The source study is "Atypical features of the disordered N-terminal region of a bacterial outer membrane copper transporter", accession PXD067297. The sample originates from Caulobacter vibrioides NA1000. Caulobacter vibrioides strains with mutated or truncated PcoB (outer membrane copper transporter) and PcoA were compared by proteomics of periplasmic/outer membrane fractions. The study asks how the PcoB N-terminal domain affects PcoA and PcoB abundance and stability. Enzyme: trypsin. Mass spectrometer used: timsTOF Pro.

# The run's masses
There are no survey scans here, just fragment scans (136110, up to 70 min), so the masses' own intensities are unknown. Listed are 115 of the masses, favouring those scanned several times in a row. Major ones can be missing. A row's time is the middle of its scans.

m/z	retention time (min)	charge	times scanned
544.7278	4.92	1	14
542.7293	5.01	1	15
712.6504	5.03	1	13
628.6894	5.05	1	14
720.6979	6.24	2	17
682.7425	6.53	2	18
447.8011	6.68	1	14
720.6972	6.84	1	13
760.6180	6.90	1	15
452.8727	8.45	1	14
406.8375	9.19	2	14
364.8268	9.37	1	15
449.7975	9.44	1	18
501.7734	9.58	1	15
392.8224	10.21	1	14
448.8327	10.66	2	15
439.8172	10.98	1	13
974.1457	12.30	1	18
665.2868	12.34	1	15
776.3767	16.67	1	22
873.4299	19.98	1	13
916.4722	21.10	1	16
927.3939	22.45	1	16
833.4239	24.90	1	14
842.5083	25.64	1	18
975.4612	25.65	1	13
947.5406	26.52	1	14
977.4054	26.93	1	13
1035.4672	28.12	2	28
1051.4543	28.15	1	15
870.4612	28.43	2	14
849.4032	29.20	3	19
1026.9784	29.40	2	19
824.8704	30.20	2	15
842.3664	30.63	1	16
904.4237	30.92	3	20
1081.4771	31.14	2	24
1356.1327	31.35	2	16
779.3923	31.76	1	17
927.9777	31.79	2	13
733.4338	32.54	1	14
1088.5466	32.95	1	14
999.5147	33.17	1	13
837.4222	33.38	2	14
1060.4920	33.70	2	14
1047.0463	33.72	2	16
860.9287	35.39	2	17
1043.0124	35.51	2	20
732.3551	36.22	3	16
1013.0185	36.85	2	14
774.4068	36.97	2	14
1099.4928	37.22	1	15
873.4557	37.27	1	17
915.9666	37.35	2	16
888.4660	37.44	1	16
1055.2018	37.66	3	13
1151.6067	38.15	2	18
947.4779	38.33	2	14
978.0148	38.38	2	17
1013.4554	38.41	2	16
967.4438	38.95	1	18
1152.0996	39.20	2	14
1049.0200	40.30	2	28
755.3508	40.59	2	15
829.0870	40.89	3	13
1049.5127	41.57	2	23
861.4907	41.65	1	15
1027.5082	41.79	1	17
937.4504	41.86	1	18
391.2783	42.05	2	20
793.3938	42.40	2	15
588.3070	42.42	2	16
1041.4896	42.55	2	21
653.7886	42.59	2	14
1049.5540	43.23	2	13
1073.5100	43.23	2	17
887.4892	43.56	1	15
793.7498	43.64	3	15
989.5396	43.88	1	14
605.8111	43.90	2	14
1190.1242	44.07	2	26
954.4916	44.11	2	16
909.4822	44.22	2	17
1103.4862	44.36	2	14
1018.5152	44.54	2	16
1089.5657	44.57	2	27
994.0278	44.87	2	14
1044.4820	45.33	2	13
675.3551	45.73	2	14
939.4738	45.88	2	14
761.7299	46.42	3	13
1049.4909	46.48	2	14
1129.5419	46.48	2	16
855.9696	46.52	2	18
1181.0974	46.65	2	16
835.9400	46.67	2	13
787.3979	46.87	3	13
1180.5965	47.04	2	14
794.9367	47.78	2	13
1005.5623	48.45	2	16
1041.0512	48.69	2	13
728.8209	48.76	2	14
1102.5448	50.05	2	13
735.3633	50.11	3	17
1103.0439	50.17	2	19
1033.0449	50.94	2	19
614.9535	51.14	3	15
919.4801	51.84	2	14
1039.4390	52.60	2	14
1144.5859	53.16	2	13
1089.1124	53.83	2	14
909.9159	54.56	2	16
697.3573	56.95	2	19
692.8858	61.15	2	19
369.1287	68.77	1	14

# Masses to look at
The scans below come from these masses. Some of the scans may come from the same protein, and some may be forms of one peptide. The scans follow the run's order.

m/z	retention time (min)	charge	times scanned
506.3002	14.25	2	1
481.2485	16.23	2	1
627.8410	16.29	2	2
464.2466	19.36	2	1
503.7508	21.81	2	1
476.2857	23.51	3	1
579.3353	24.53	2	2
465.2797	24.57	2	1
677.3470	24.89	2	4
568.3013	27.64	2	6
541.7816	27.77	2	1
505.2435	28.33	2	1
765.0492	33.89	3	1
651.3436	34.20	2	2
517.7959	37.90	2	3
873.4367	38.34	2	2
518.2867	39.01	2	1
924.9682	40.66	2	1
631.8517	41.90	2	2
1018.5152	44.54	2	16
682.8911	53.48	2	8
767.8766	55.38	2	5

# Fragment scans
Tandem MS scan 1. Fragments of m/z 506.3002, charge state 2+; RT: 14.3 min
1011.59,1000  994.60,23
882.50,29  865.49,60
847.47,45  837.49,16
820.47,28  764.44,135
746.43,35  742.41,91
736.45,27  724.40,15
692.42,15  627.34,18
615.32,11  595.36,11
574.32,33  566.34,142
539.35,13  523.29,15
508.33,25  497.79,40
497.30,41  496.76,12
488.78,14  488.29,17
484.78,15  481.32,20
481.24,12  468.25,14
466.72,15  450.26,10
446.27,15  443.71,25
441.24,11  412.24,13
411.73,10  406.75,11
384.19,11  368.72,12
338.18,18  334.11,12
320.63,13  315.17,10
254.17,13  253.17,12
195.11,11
Ions assigned: 446.27 y4 | 574.32 y6 | 742.41 y8 | 566.34 b6 | 764.44 b8 | 865.49 b9 | 627.34 y7-H2O | 724.40 y8-H2O | 441.24 y9-NH3^2+ | 253.17 b2-NH3 | 746.43 b8-H2O | 847.47 b9-H2O | 736.45 a8 | 837.49 a9 | 497.30 precursor-H2O^2+ | 497.79 precursor-NH3^2+ | 1011.59 precursor
Candidates, best first:
* LRPAAGPTTK, very strong, 99%

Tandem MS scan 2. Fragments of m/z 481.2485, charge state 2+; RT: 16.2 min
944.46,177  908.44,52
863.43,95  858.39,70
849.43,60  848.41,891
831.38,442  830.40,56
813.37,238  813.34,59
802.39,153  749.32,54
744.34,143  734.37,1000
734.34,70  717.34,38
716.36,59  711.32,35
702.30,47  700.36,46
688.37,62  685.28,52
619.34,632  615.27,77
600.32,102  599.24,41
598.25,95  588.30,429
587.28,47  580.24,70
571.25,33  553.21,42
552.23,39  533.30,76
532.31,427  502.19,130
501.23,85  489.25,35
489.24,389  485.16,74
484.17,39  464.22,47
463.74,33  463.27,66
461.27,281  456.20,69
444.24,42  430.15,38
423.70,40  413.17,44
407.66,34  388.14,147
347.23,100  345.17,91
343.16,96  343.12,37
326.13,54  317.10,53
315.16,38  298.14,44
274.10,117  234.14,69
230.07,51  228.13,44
Ions assigned: 234.14 y2 | 347.23 y3 | 461.27 y4 | 532.31 y5 | 619.34 y6 | 734.37 y7 | 848.41 y8 | 228.13 b2 | 343.16 b3 | 501.23 b5 | 615.27 b6 | 444.24 y4-NH3 | 716.36 y7-H2O | 717.34 y7-NH3 | 830.40 y8-H2O | 831.38 y8-NH3 | 326.13 b3-NH3 | 598.25 b6-NH3 | 711.32 b7-NH3 | 315.16 a3 | 274.10 int DSA | 388.14 int NDSA
Candidates, best first:
* LNDSANLSK, very strong, 99%

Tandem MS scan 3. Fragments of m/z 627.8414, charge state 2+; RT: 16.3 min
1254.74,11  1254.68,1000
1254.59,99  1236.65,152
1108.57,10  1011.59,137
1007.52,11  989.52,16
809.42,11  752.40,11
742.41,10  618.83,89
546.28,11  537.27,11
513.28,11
Compared with scan 1, the neutral mass is about 243.08 Da heavier. The peaks in common include scan 1's y8. Moved by the same mass: scan 1's b6 to 809.42 (b8 here), b8 to 1007.52 (b10 here), b9 to 1108.57 (b11 here).
Ions assigned: 742.41 y8 | 1011.59 y10 | 513.28 b4 | 752.40 b7 | 809.42 b8 | 1007.52 b10 | 1108.57 b11 | 989.52 b10-H2O | 618.83 precursor-H2O^2+ | 1254.68 precursor
Candidates, best first:
* QDLRPAAGPTTK, very strong, 99%

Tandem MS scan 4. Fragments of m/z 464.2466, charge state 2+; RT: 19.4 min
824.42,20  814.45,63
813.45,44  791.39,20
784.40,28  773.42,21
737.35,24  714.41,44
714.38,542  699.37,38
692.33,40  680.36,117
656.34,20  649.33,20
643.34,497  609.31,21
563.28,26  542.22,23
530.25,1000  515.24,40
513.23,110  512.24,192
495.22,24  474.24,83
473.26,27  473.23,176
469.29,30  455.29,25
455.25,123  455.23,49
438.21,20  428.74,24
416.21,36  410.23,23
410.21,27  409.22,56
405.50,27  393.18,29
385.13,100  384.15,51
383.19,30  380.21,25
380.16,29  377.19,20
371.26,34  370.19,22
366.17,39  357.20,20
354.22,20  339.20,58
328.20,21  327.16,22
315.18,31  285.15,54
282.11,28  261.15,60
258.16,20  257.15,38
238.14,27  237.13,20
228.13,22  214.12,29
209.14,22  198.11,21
Ions assigned: 261.15 y2 | 473.23 y4 | 530.25 y5 | 643.34 y6 | 714.38 y7 | 813.45 y8 | 214.12 b3 | 285.15 b4 | 455.25 b6 | 455.23 y4-H2O | 512.24 y5-H2O | 513.23 y5-NH3 | 649.33 b8-H2O | 383.19 int LGPD | 384.15 int GPDN
Candidates, best first:
* GGVALGPDNK, very strong, 99%

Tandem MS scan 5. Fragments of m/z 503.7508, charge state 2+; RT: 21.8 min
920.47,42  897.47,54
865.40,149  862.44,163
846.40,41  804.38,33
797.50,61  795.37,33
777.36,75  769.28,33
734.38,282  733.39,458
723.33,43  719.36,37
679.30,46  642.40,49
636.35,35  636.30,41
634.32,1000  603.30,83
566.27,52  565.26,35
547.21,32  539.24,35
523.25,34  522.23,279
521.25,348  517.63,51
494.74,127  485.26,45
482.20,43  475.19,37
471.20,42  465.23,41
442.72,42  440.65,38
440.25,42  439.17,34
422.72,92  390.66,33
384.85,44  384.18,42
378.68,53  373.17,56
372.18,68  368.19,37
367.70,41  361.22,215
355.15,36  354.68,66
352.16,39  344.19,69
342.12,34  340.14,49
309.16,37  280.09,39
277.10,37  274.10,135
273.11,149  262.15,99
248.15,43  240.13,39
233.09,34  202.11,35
Ions assigned: 262.15 y2 | 361.22 y3 | 521.25 y4 | 634.32 y5 | 733.39 y6 | 862.44 y7 | 274.10 b3 | 373.17 b4 | 344.19 y3-NH3 | 309.16 y5-NH3^2+ | 422.72 y7-H2O^2+ | 355.15 b4-H2O | 494.74 precursor-H2O^2+
Candidates, best first:
* SGQ[Deamidated]VIC[Carbamidomethyl]VSR, very strong, 98%

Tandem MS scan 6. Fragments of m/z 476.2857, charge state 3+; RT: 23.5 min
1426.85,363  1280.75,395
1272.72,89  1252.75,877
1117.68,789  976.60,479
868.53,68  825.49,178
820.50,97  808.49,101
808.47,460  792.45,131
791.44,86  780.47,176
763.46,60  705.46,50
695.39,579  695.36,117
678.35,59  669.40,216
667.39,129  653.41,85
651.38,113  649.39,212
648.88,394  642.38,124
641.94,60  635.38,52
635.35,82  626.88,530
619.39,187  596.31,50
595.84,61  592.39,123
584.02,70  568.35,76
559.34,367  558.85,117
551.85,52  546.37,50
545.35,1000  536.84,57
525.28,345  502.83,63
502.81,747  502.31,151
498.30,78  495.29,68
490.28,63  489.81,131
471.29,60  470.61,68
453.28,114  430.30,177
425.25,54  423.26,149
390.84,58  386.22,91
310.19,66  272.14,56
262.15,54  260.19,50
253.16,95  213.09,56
Ions assigned: 423.26 y3 | 619.39 y5 | 310.19 y5^2+ | 498.30 b4 | 808.49 b7 | 453.28 b8^2+ | 502.81 b9^2+ | 1117.68 b10 | 559.34 b10^2+ | 1280.75 b11 | 648.88 y11-NH3^2+ | 253.16 b2-NH3 | 635.35 b6-NH3 | 791.44 b7-NH3 | 1252.75 a11 | 470.61 precursor-NH3^3+ | 1426.85 precursor
Candidates, best first:
* IRDIPGRPVIYK, strong, 95%

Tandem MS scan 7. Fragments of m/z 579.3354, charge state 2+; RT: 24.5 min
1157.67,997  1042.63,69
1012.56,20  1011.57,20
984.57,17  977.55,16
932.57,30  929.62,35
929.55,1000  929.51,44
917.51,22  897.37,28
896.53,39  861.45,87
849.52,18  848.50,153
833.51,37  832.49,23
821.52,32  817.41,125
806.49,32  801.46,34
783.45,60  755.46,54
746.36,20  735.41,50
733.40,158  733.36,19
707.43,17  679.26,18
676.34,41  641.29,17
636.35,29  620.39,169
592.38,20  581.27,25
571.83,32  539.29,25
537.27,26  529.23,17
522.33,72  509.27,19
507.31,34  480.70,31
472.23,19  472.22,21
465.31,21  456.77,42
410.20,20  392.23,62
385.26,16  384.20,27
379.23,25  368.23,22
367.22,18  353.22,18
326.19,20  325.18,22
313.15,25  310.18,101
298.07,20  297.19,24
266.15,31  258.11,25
Ions assigned: 310.18 y2 | 522.33 y4 | 832.49 y7 | 929.55 y8 | 1042.63 y9 | 539.29 b5 | 636.35 b6 | 735.41 b7 | 848.50 b8 | 1011.57 b9 | 456.77 y8-NH3^2+ | 1157.67 precursor | 620.39 int PGRPVI
Candidates, best first:
* DIPGRPVIYK, very strong, 99%

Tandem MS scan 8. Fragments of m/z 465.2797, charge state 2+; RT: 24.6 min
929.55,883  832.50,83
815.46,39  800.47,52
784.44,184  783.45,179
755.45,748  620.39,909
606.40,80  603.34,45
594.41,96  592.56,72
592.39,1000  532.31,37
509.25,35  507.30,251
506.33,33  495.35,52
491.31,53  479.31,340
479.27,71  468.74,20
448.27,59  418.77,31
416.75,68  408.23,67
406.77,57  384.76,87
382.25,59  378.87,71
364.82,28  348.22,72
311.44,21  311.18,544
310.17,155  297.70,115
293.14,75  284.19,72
Against scan 7, the neutral mass is about 228.11 Da lighter. Recurring here: that scan's y2 and y7. Shifted by that mass: that scan's b5 to 311.18 (b3 here), b6 to 408.23 (b4 here), b7 to 507.30 (b5 here), b8 to 620.39 (b6 here), b9 to 783.45 (b7 here).
Ions assigned: 310.17 y2 | 832.50 y7 | 416.75 y7^2+ | 311.18 b3 | 408.23 b4 | 507.30 b5 | 620.39 b6 | 783.45 b7 | 479.31 a5 | 592.39 a6 | 755.45 a7 | 929.55 precursor
Candidates, best first:
* PGRPVIYK, very strong, 99%

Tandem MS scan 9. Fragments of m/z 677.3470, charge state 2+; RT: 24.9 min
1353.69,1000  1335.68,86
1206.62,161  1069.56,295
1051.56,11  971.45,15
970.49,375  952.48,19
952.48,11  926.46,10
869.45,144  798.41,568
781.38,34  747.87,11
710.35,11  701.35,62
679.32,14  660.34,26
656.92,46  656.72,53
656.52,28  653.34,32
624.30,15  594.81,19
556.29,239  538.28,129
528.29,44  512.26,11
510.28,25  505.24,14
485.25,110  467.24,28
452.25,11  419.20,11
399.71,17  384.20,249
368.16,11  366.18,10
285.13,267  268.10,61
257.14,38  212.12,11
Ions assigned: 505.24 y5 | 701.35 y7 | 798.41 y8 | 399.71 y8^2+ | 869.45 y9 | 970.49 y10 | 1069.56 y11 | 1206.62 y12 | 285.13 b2 | 384.20 b3 | 485.25 b4 | 556.29 b5 | 653.34 b6 | 781.38 y8-NH3 | 952.48 y10-H2O | 1051.56 y11-H2O | 594.81 y12-H2O^2+ | 467.24 b4-H2O | 538.28 b5-H2O | 257.14 a2 | 528.29 a5 | 1353.69 precursor | 452.25 int PPVAS
Candidates, best first:
* FHVTAPPVASGDR, very strong, 99%

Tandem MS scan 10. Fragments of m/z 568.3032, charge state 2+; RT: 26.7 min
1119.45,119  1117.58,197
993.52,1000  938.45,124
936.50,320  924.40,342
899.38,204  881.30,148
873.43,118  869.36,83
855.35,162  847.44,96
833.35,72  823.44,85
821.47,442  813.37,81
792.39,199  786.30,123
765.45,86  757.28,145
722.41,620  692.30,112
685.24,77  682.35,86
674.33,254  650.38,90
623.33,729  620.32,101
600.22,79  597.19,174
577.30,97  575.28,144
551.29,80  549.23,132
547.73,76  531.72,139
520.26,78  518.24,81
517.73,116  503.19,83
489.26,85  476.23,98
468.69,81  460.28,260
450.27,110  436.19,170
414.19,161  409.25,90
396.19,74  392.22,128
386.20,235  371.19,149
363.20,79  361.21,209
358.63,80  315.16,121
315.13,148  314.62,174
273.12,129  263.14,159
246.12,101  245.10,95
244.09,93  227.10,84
Ions assigned: 361.21 y3 | 460.28 y4 | 623.33 y5 | 722.41 y6 | 821.47 y7 | 936.50 y8 | 993.52 y9 | 315.13 b4 | 414.19 b5 | 396.19 b5-H2O | 386.20 a5 | 244.09 int AGD
Candidates, best first:
* AAGDVVYVVDK, very strong, 99%

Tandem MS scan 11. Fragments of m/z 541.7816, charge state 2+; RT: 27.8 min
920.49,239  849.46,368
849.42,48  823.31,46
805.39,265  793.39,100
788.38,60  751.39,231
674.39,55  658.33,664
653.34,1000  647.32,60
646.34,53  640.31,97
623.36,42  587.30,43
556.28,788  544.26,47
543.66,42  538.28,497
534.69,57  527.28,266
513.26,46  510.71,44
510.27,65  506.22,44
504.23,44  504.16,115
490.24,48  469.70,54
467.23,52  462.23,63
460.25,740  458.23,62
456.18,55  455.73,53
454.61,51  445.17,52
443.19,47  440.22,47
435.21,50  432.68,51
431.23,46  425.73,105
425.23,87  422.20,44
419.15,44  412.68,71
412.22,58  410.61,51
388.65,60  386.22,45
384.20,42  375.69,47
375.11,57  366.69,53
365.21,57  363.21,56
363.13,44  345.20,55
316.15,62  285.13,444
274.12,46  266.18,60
Compared with scan 9, this peptide measures about 271.13 Da lighter. Recurring here: that scan's b2, b3, b5 and b6. Shifted by that mass: that scan's y8 to 527.28 (y6 here).
Ions assigned: 527.28 y6 | 285.13 b2 | 384.20 b3 | 556.28 b5 | 653.34 b6 | 375.69 b7^2+ | 849.46 b8 | 425.23 b8^2+ | 920.49 b9 | 467.23 b4-H2O | 538.28 b5-H2O | 366.69 b7-H2O^2+
Candidates, best first:
* FHVTAPPVASG, very strong, 99%

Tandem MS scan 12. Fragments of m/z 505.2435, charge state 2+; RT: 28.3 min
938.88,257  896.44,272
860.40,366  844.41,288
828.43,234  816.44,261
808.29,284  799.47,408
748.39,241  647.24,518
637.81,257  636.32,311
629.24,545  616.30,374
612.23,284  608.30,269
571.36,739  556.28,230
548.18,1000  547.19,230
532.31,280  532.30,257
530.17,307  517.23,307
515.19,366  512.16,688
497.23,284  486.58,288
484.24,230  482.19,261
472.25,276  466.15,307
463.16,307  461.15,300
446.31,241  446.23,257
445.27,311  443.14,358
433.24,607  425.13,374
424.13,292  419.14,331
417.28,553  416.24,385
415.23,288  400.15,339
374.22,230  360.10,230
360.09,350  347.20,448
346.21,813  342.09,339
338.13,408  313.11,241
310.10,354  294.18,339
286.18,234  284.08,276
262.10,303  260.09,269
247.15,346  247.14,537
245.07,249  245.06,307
Ions assigned: 262.10 y2 | 247.15 b2 | 346.21 b3 | 445.27 b4 | 532.31 b5 | 748.39 b7 | 245.07 y2-NH3 | 360.10 y3-NH3 | 461.15 y4-NH3 | 547.19 y5-H2O | 548.18 y5-NH3 | 647.24 y6-NH3 | 844.41 b8-H2O | 417.28 a4 | 286.18 int VVS | 433.24 int FVVS
Candidates, best first:
* VFVVSTDNE, very strong, 98%

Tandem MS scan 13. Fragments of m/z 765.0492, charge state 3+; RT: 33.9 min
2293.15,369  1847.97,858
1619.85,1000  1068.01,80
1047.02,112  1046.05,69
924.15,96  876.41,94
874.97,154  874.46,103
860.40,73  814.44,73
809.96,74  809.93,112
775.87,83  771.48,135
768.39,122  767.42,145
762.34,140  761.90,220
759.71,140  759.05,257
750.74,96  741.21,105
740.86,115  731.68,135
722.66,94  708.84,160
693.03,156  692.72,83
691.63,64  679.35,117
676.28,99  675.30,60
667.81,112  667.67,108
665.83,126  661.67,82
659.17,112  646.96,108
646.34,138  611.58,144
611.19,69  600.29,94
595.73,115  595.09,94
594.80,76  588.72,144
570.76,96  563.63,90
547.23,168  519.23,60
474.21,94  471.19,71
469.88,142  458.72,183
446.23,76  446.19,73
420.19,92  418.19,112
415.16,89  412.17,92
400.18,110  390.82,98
Ions assigned: 446.23 y4 | 646.34 y6 | 814.44 y8 | 809.93 y16^2+ | 1847.97 y18 | 1046.05 y20^2+ | 446.19 b4 | 547.23 b5 | 675.30 b6 | 775.87 b15^2+ | 418.19 a4 | 519.23 a5 | 759.05 precursor-H2O^3+ | 2293.15 precursor
Candidates, best first:
* AMGWTQPTSTPIHAAPTVVDGR, weak, 55%
* none of these, weak, 45%

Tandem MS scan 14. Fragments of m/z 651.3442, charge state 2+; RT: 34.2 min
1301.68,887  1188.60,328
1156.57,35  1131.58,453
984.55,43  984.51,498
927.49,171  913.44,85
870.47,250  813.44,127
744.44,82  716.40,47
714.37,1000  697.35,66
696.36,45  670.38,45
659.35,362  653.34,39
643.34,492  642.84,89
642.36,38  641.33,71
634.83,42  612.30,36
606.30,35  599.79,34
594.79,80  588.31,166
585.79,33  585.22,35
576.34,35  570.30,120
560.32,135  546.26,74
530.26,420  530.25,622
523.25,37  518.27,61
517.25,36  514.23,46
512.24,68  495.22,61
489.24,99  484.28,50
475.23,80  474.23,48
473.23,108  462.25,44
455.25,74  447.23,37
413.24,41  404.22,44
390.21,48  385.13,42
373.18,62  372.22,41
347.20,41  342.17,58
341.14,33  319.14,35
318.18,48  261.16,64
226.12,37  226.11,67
Relative to scan 4, this peptide measures about 374.20 Da heavier. Shared peaks include scan 4's y2, y4, y5, y6, y7 and y8. Moved by the same mass: that scan's b3 to 588.31 (b7 here), b4 to 659.35 (b8 here).
Ions assigned: 261.16 y2 | 473.23 y4 | 530.26 y5 | 643.34 y6 | 714.37 y7 | 813.44 y8 | 870.47 y9 | 927.49 y10 | 984.51 y11 | 1131.58 y12 | 1188.60 y13 | 594.79 y13^2+ | 318.18 b3 | 489.24 b6 | 588.31 b7 | 659.35 b8 | 512.24 y5-H2O | 696.36 y7-H2O | 697.35 y7-NH3 | 585.79 y13-H2O^2+ | 570.30 b7-H2O | 641.33 b8-H2O | 560.32 a7 | 642.84 precursor-NH3^2+ | 1301.68 precursor | 319.14 int GFGG
Candidates, best first:
* LGFGGGVALGPDNK, very strong, 99%

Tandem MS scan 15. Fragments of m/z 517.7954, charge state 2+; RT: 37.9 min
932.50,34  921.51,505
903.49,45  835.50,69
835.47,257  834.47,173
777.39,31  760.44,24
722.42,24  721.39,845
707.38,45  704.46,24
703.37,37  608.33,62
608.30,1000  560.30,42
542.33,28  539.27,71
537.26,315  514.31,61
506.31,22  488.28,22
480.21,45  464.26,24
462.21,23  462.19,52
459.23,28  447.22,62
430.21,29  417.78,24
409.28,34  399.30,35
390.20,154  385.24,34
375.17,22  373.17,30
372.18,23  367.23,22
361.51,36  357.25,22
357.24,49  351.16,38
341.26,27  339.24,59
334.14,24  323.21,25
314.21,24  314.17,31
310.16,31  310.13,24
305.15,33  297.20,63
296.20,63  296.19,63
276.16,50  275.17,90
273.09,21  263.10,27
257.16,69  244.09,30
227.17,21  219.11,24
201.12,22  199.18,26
Ions assigned: 275.17 y2 | 390.20 y3 | 537.26 y4 | 608.30 y5 | 721.39 y6 | 834.47 y7 | 921.51 y8 | 201.12 b2 | 314.21 b3 | 760.44 b7 | 257.16 y2-H2O | 372.18 y3-H2O | 373.17 y3-NH3 | 703.37 y6-H2O | 903.49 y8-H2O | 296.20 b3-H2O | 409.28 b4-H2O | 227.17 int II | 244.09 int DQ | 263.10 int FD | 334.14 int AFD | 447.22 int IAFD
Candidates, best first:
* ISIIAFDQK, very strong, 99%

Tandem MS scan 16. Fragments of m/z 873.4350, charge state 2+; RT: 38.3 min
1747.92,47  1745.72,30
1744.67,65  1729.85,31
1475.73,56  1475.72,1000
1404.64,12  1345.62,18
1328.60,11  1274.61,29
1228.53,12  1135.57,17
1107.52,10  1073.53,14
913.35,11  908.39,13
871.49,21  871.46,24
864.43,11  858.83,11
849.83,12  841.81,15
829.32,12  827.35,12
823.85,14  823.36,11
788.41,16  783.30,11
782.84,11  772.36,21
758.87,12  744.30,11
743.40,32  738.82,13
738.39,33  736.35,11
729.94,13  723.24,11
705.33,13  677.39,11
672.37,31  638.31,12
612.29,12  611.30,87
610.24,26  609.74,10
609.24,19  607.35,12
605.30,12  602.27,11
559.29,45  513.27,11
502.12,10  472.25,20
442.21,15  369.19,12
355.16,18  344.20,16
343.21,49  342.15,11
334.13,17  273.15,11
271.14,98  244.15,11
Ions assigned: 343.21 y3 | 472.25 y4 | 559.29 y5 | 672.37 y6 | 743.40 y7 | 871.46 y8 | 1135.57 y10 | 1475.73 y13 | 271.14 b3 | 1274.61 b12 | 864.43 precursor-H2O^2+ | 442.21 int PGWT
Candidates, best first:
* NGVPGWTYQALSEPAR, very strong, 99%

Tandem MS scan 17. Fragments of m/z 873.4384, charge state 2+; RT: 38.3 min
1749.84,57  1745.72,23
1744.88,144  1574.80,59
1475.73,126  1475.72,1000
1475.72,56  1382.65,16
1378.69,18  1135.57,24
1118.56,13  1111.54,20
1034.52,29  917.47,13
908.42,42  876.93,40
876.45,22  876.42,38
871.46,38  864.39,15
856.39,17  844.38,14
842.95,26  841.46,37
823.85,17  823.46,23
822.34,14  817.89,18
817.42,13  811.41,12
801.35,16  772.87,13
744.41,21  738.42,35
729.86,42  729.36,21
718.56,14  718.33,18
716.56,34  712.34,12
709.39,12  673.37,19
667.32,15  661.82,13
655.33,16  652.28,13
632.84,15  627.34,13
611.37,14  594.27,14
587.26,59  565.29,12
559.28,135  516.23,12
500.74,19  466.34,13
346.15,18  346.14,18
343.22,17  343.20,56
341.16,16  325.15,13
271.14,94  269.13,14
The same precursor as scan 16 and at about the same time. Shared peaks include that scan's b3, y3, y5, y8, y10 and y13.
Ions assigned: 343.20 y3 | 559.28 y5 | 871.46 y8 | 1034.52 y9 | 1135.57 y10 | 1378.69 y12 | 1475.73 y13 | 1574.80 y14 | 271.14 b3 | 712.34 b7 | 655.33 y6-NH3 | 1118.56 y10-NH3 | 729.36 y13-H2O^2+ | 729.86 y13-NH3^2+ | 594.27 b6-NH3 | 341.16 int PGW
Candidates, best first:
* NGVPGWTYQALSEPAR, very strong, 99%

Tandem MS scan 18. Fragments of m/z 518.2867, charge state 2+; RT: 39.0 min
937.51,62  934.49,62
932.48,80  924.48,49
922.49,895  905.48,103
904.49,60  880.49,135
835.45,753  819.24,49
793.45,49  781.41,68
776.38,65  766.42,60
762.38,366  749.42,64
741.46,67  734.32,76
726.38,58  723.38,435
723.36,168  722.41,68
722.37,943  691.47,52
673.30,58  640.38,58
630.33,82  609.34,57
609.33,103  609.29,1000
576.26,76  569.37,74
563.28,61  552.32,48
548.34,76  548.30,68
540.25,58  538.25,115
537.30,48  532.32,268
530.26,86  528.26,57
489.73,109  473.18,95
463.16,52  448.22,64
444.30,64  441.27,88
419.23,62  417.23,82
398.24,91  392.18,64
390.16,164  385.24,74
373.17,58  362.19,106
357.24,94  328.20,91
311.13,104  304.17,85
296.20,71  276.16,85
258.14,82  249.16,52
Compared with scan 15, this peptide measures about 0.98 Da heavier. Shifted by that mass: that scan's y2 to 276.16, y4 to 538.25, y5 to 609.29, y6 to 722.37, y7 to 835.45.
Ions assigned: 276.16 y2 | 538.25 y4 | 609.29 y5 | 722.37 y6 | 835.45 y7 | 922.49 y8 | 373.17 y3-H2O | 904.49 y8-H2O | 296.20 b3-H2O
Candidates, best first:
* ISIIAFDQ[Deamidated]K, very strong, 99%

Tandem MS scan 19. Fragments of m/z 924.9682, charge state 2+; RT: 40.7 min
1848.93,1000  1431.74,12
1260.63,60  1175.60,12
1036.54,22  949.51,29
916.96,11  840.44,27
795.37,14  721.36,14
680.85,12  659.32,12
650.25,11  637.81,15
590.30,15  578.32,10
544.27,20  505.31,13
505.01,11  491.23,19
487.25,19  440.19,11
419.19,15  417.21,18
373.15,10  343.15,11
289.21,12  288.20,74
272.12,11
Ions assigned: 288.20 y2 | 949.51 y9 | 1036.54 y10 | 1260.63 y12 | 272.12 b3 | 419.19 b4 | 637.81 b13^2+ | 487.25 y4-NH3 | 795.37 b8-H2O | 1848.93 precursor
Candidates, best first:
* GDVFAVSHSGVFAATDLR, strong, 90%

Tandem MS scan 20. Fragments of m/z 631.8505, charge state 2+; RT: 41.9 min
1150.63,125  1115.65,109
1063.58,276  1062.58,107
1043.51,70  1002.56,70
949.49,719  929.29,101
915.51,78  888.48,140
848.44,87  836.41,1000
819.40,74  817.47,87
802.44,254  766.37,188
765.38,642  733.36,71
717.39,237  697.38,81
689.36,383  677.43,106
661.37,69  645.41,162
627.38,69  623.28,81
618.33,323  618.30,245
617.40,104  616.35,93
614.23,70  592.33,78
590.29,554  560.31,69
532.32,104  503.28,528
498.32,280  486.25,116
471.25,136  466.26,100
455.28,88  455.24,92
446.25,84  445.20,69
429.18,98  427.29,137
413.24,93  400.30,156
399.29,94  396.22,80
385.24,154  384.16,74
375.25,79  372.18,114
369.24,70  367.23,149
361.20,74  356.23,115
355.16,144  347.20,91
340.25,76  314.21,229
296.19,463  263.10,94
Compared with scan 15, this peptide measures about 228.11 Da heavier. The peaks in common include that scan's b3. Shifted by that mass: scan 15's y2 to 503.28 (y4 here), y4 to 765.38 (y6 here), y5 to 836.41 (y7 here), y6 to 949.49 (y8 here), y7 to 1062.58 (y9 here).
Ions assigned: 503.28 y4 | 765.38 y6 | 836.41 y7 | 949.49 y8 | 1062.58 y9 | 314.21 b3 | 427.29 b4 | 498.32 b5 | 645.41 b6 | 888.48 b8 | 1115.65 b10 | 486.25 y4-NH3 | 819.40 y7-NH3 | 296.19 b3-H2O | 627.38 b6-H2O | 617.40 a6 | 263.10 int FD | 356.23 int QKV | 385.24 int SIIA
Candidates, best first:
* ISIIAFDQKVE, very strong, 99%

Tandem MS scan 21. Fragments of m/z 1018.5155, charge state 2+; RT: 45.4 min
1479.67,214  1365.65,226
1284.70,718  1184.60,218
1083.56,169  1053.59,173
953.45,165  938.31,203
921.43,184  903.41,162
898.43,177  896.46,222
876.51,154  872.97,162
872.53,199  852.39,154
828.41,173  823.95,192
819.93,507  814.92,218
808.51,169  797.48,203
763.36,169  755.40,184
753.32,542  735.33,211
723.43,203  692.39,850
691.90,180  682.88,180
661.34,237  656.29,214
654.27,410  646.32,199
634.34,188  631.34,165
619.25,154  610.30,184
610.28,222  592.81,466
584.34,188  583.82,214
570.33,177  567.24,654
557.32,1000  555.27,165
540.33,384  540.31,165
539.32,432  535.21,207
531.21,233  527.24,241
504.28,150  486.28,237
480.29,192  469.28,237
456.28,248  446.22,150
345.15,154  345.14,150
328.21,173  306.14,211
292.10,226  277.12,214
Ions assigned: 567.24 y6 | 654.27 y7 | 953.45 y10 | 1479.67 y16 | 456.28 b5 | 557.32 b6 | 1083.56 b12 | 1184.60 b13 | 345.14 y4-H2O | 735.33 y8-H2O | 539.32 b6-H2O | 527.24 int PAVSGD
Candidates, best first:
* ILAASTPAVSGDTVVSGFASGE, moderate, 75%
* none of these, very weak, 25%

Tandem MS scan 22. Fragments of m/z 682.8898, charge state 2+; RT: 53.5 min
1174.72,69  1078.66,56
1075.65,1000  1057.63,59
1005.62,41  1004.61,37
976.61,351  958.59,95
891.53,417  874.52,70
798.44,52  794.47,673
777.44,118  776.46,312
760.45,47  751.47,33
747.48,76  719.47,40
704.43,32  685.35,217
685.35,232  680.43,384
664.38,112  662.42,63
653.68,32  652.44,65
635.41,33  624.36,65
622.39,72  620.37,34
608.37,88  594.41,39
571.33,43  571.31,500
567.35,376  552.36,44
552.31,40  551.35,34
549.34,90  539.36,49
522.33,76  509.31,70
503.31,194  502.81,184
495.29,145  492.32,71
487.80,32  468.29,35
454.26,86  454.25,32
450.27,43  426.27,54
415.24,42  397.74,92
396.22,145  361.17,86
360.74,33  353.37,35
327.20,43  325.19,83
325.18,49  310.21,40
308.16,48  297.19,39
Ions assigned: 361.17 y4 | 571.31 y6 | 685.35 y7 | 798.44 y8 | 454.26 b5 | 567.35 b6 | 680.43 b7 | 794.47 b8 | 891.53 b9 | 1004.61 b10 | 1075.65 b11 | 1174.72 b12 | 549.34 b6-H2O | 662.42 b7-H2O | 776.46 b8-H2O | 777.44 b8-NH3 | 874.52 b9-NH3 | 1057.63 b11-H2O | 426.27 a5 | 539.36 a6 | 652.44 a7 | 976.61 a10 | 310.21 int PVL | 396.22 int NPIA
Candidates, best first:
* IGSPVLLNPIAVGD, very strong, 99%

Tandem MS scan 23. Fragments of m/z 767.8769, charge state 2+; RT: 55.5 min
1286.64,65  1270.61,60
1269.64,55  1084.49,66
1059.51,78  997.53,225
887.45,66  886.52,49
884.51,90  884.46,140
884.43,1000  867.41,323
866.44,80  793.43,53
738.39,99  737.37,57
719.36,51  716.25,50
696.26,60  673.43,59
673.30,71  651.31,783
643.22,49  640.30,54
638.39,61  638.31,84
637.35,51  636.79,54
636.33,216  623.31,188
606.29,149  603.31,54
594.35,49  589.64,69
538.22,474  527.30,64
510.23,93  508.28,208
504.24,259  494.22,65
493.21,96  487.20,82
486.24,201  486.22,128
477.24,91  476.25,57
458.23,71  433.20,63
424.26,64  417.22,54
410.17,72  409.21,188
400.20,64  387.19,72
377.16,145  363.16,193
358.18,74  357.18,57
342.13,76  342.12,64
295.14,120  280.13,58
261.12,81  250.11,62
Ions assigned: 377.16 y3 | 884.43 y8 | 997.53 y9 | 538.22 b5 | 651.31 b6 | 1059.51 b10 | 1286.64 b12 | 458.23 y4-H2O | 866.44 y8-H2O | 867.41 y8-NH3 | 1269.64 b12-NH3 | 510.23 a5 | 623.31 a6 | 295.14 int FF | 409.21 int PDPV | 410.17 int DFF | 636.33 int PDPVVQ
Candidates, best first:
* GADFFLPDPVVQTE, moderate, 65%
* none of these, very weak, 35%

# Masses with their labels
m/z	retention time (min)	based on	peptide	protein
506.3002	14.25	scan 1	LRPAAGPTTK	bamB
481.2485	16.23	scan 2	LNDSANLSK	bamB
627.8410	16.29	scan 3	QDLRPAAGPTTK	bamB
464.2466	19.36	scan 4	GGVALGPDNK	bamB
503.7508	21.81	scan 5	SGQ[Deamidated]VIC[Carbamidomethyl]VSR	bamB
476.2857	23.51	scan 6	IRDIPGRPVIYK	bamB
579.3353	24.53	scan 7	DIPGRPVIYK	bamB
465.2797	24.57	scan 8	PGRPVIYK	bamB
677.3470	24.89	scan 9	FHVTAPPVASGDR	bamB
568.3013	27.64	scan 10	AAGDVVYVVDK	bamB
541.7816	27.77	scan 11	FHVTAPPVASG	bamB
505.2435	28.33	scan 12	VFVVSTDNE	bamB
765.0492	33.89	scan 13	AMGWTQPTSTPIHAAPTVVDGR (uncertain)	bamB, if the peptide is right
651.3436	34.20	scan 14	LGFGGGVALGPDNK	bamB
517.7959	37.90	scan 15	ISIIAFDQK	bamB
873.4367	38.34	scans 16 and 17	NGVPGWTYQALSEPAR	bamB
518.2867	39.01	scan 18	ISIIAFDQ[Deamidated]K	bamB
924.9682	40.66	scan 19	GDVFAVSHSGVFAATDLR	bamB
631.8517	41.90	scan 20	ISIIAFDQKVE	bamB
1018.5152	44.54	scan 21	ILAASTPAVSGDTVVSGFASGE (uncertain)	bamB, if the peptide is right
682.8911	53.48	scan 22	IGSPVLLNPIAVGD	bamB
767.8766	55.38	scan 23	GADFFLPDPVVQTE (uncertain)	bamB, if the peptide is right

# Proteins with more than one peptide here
- Scans 1, 2, 3, 4, 5, 6, 7, 8, 9, 10, 11, 12, 14, 15, 16, 17, 18, 19, 20 and 22: 18 peptides of Beta-barrel assembly machine (BAM) protein BamB (bamB, A0A0H3C8T6). These scans cover residues 51-61, 118-130, 154-165, 179-192, 233-241, 249-264, 315-344, 362-381, 392-400 and 448-461 of its 476 residues. Scans 13, 21 and 23 may belong here too.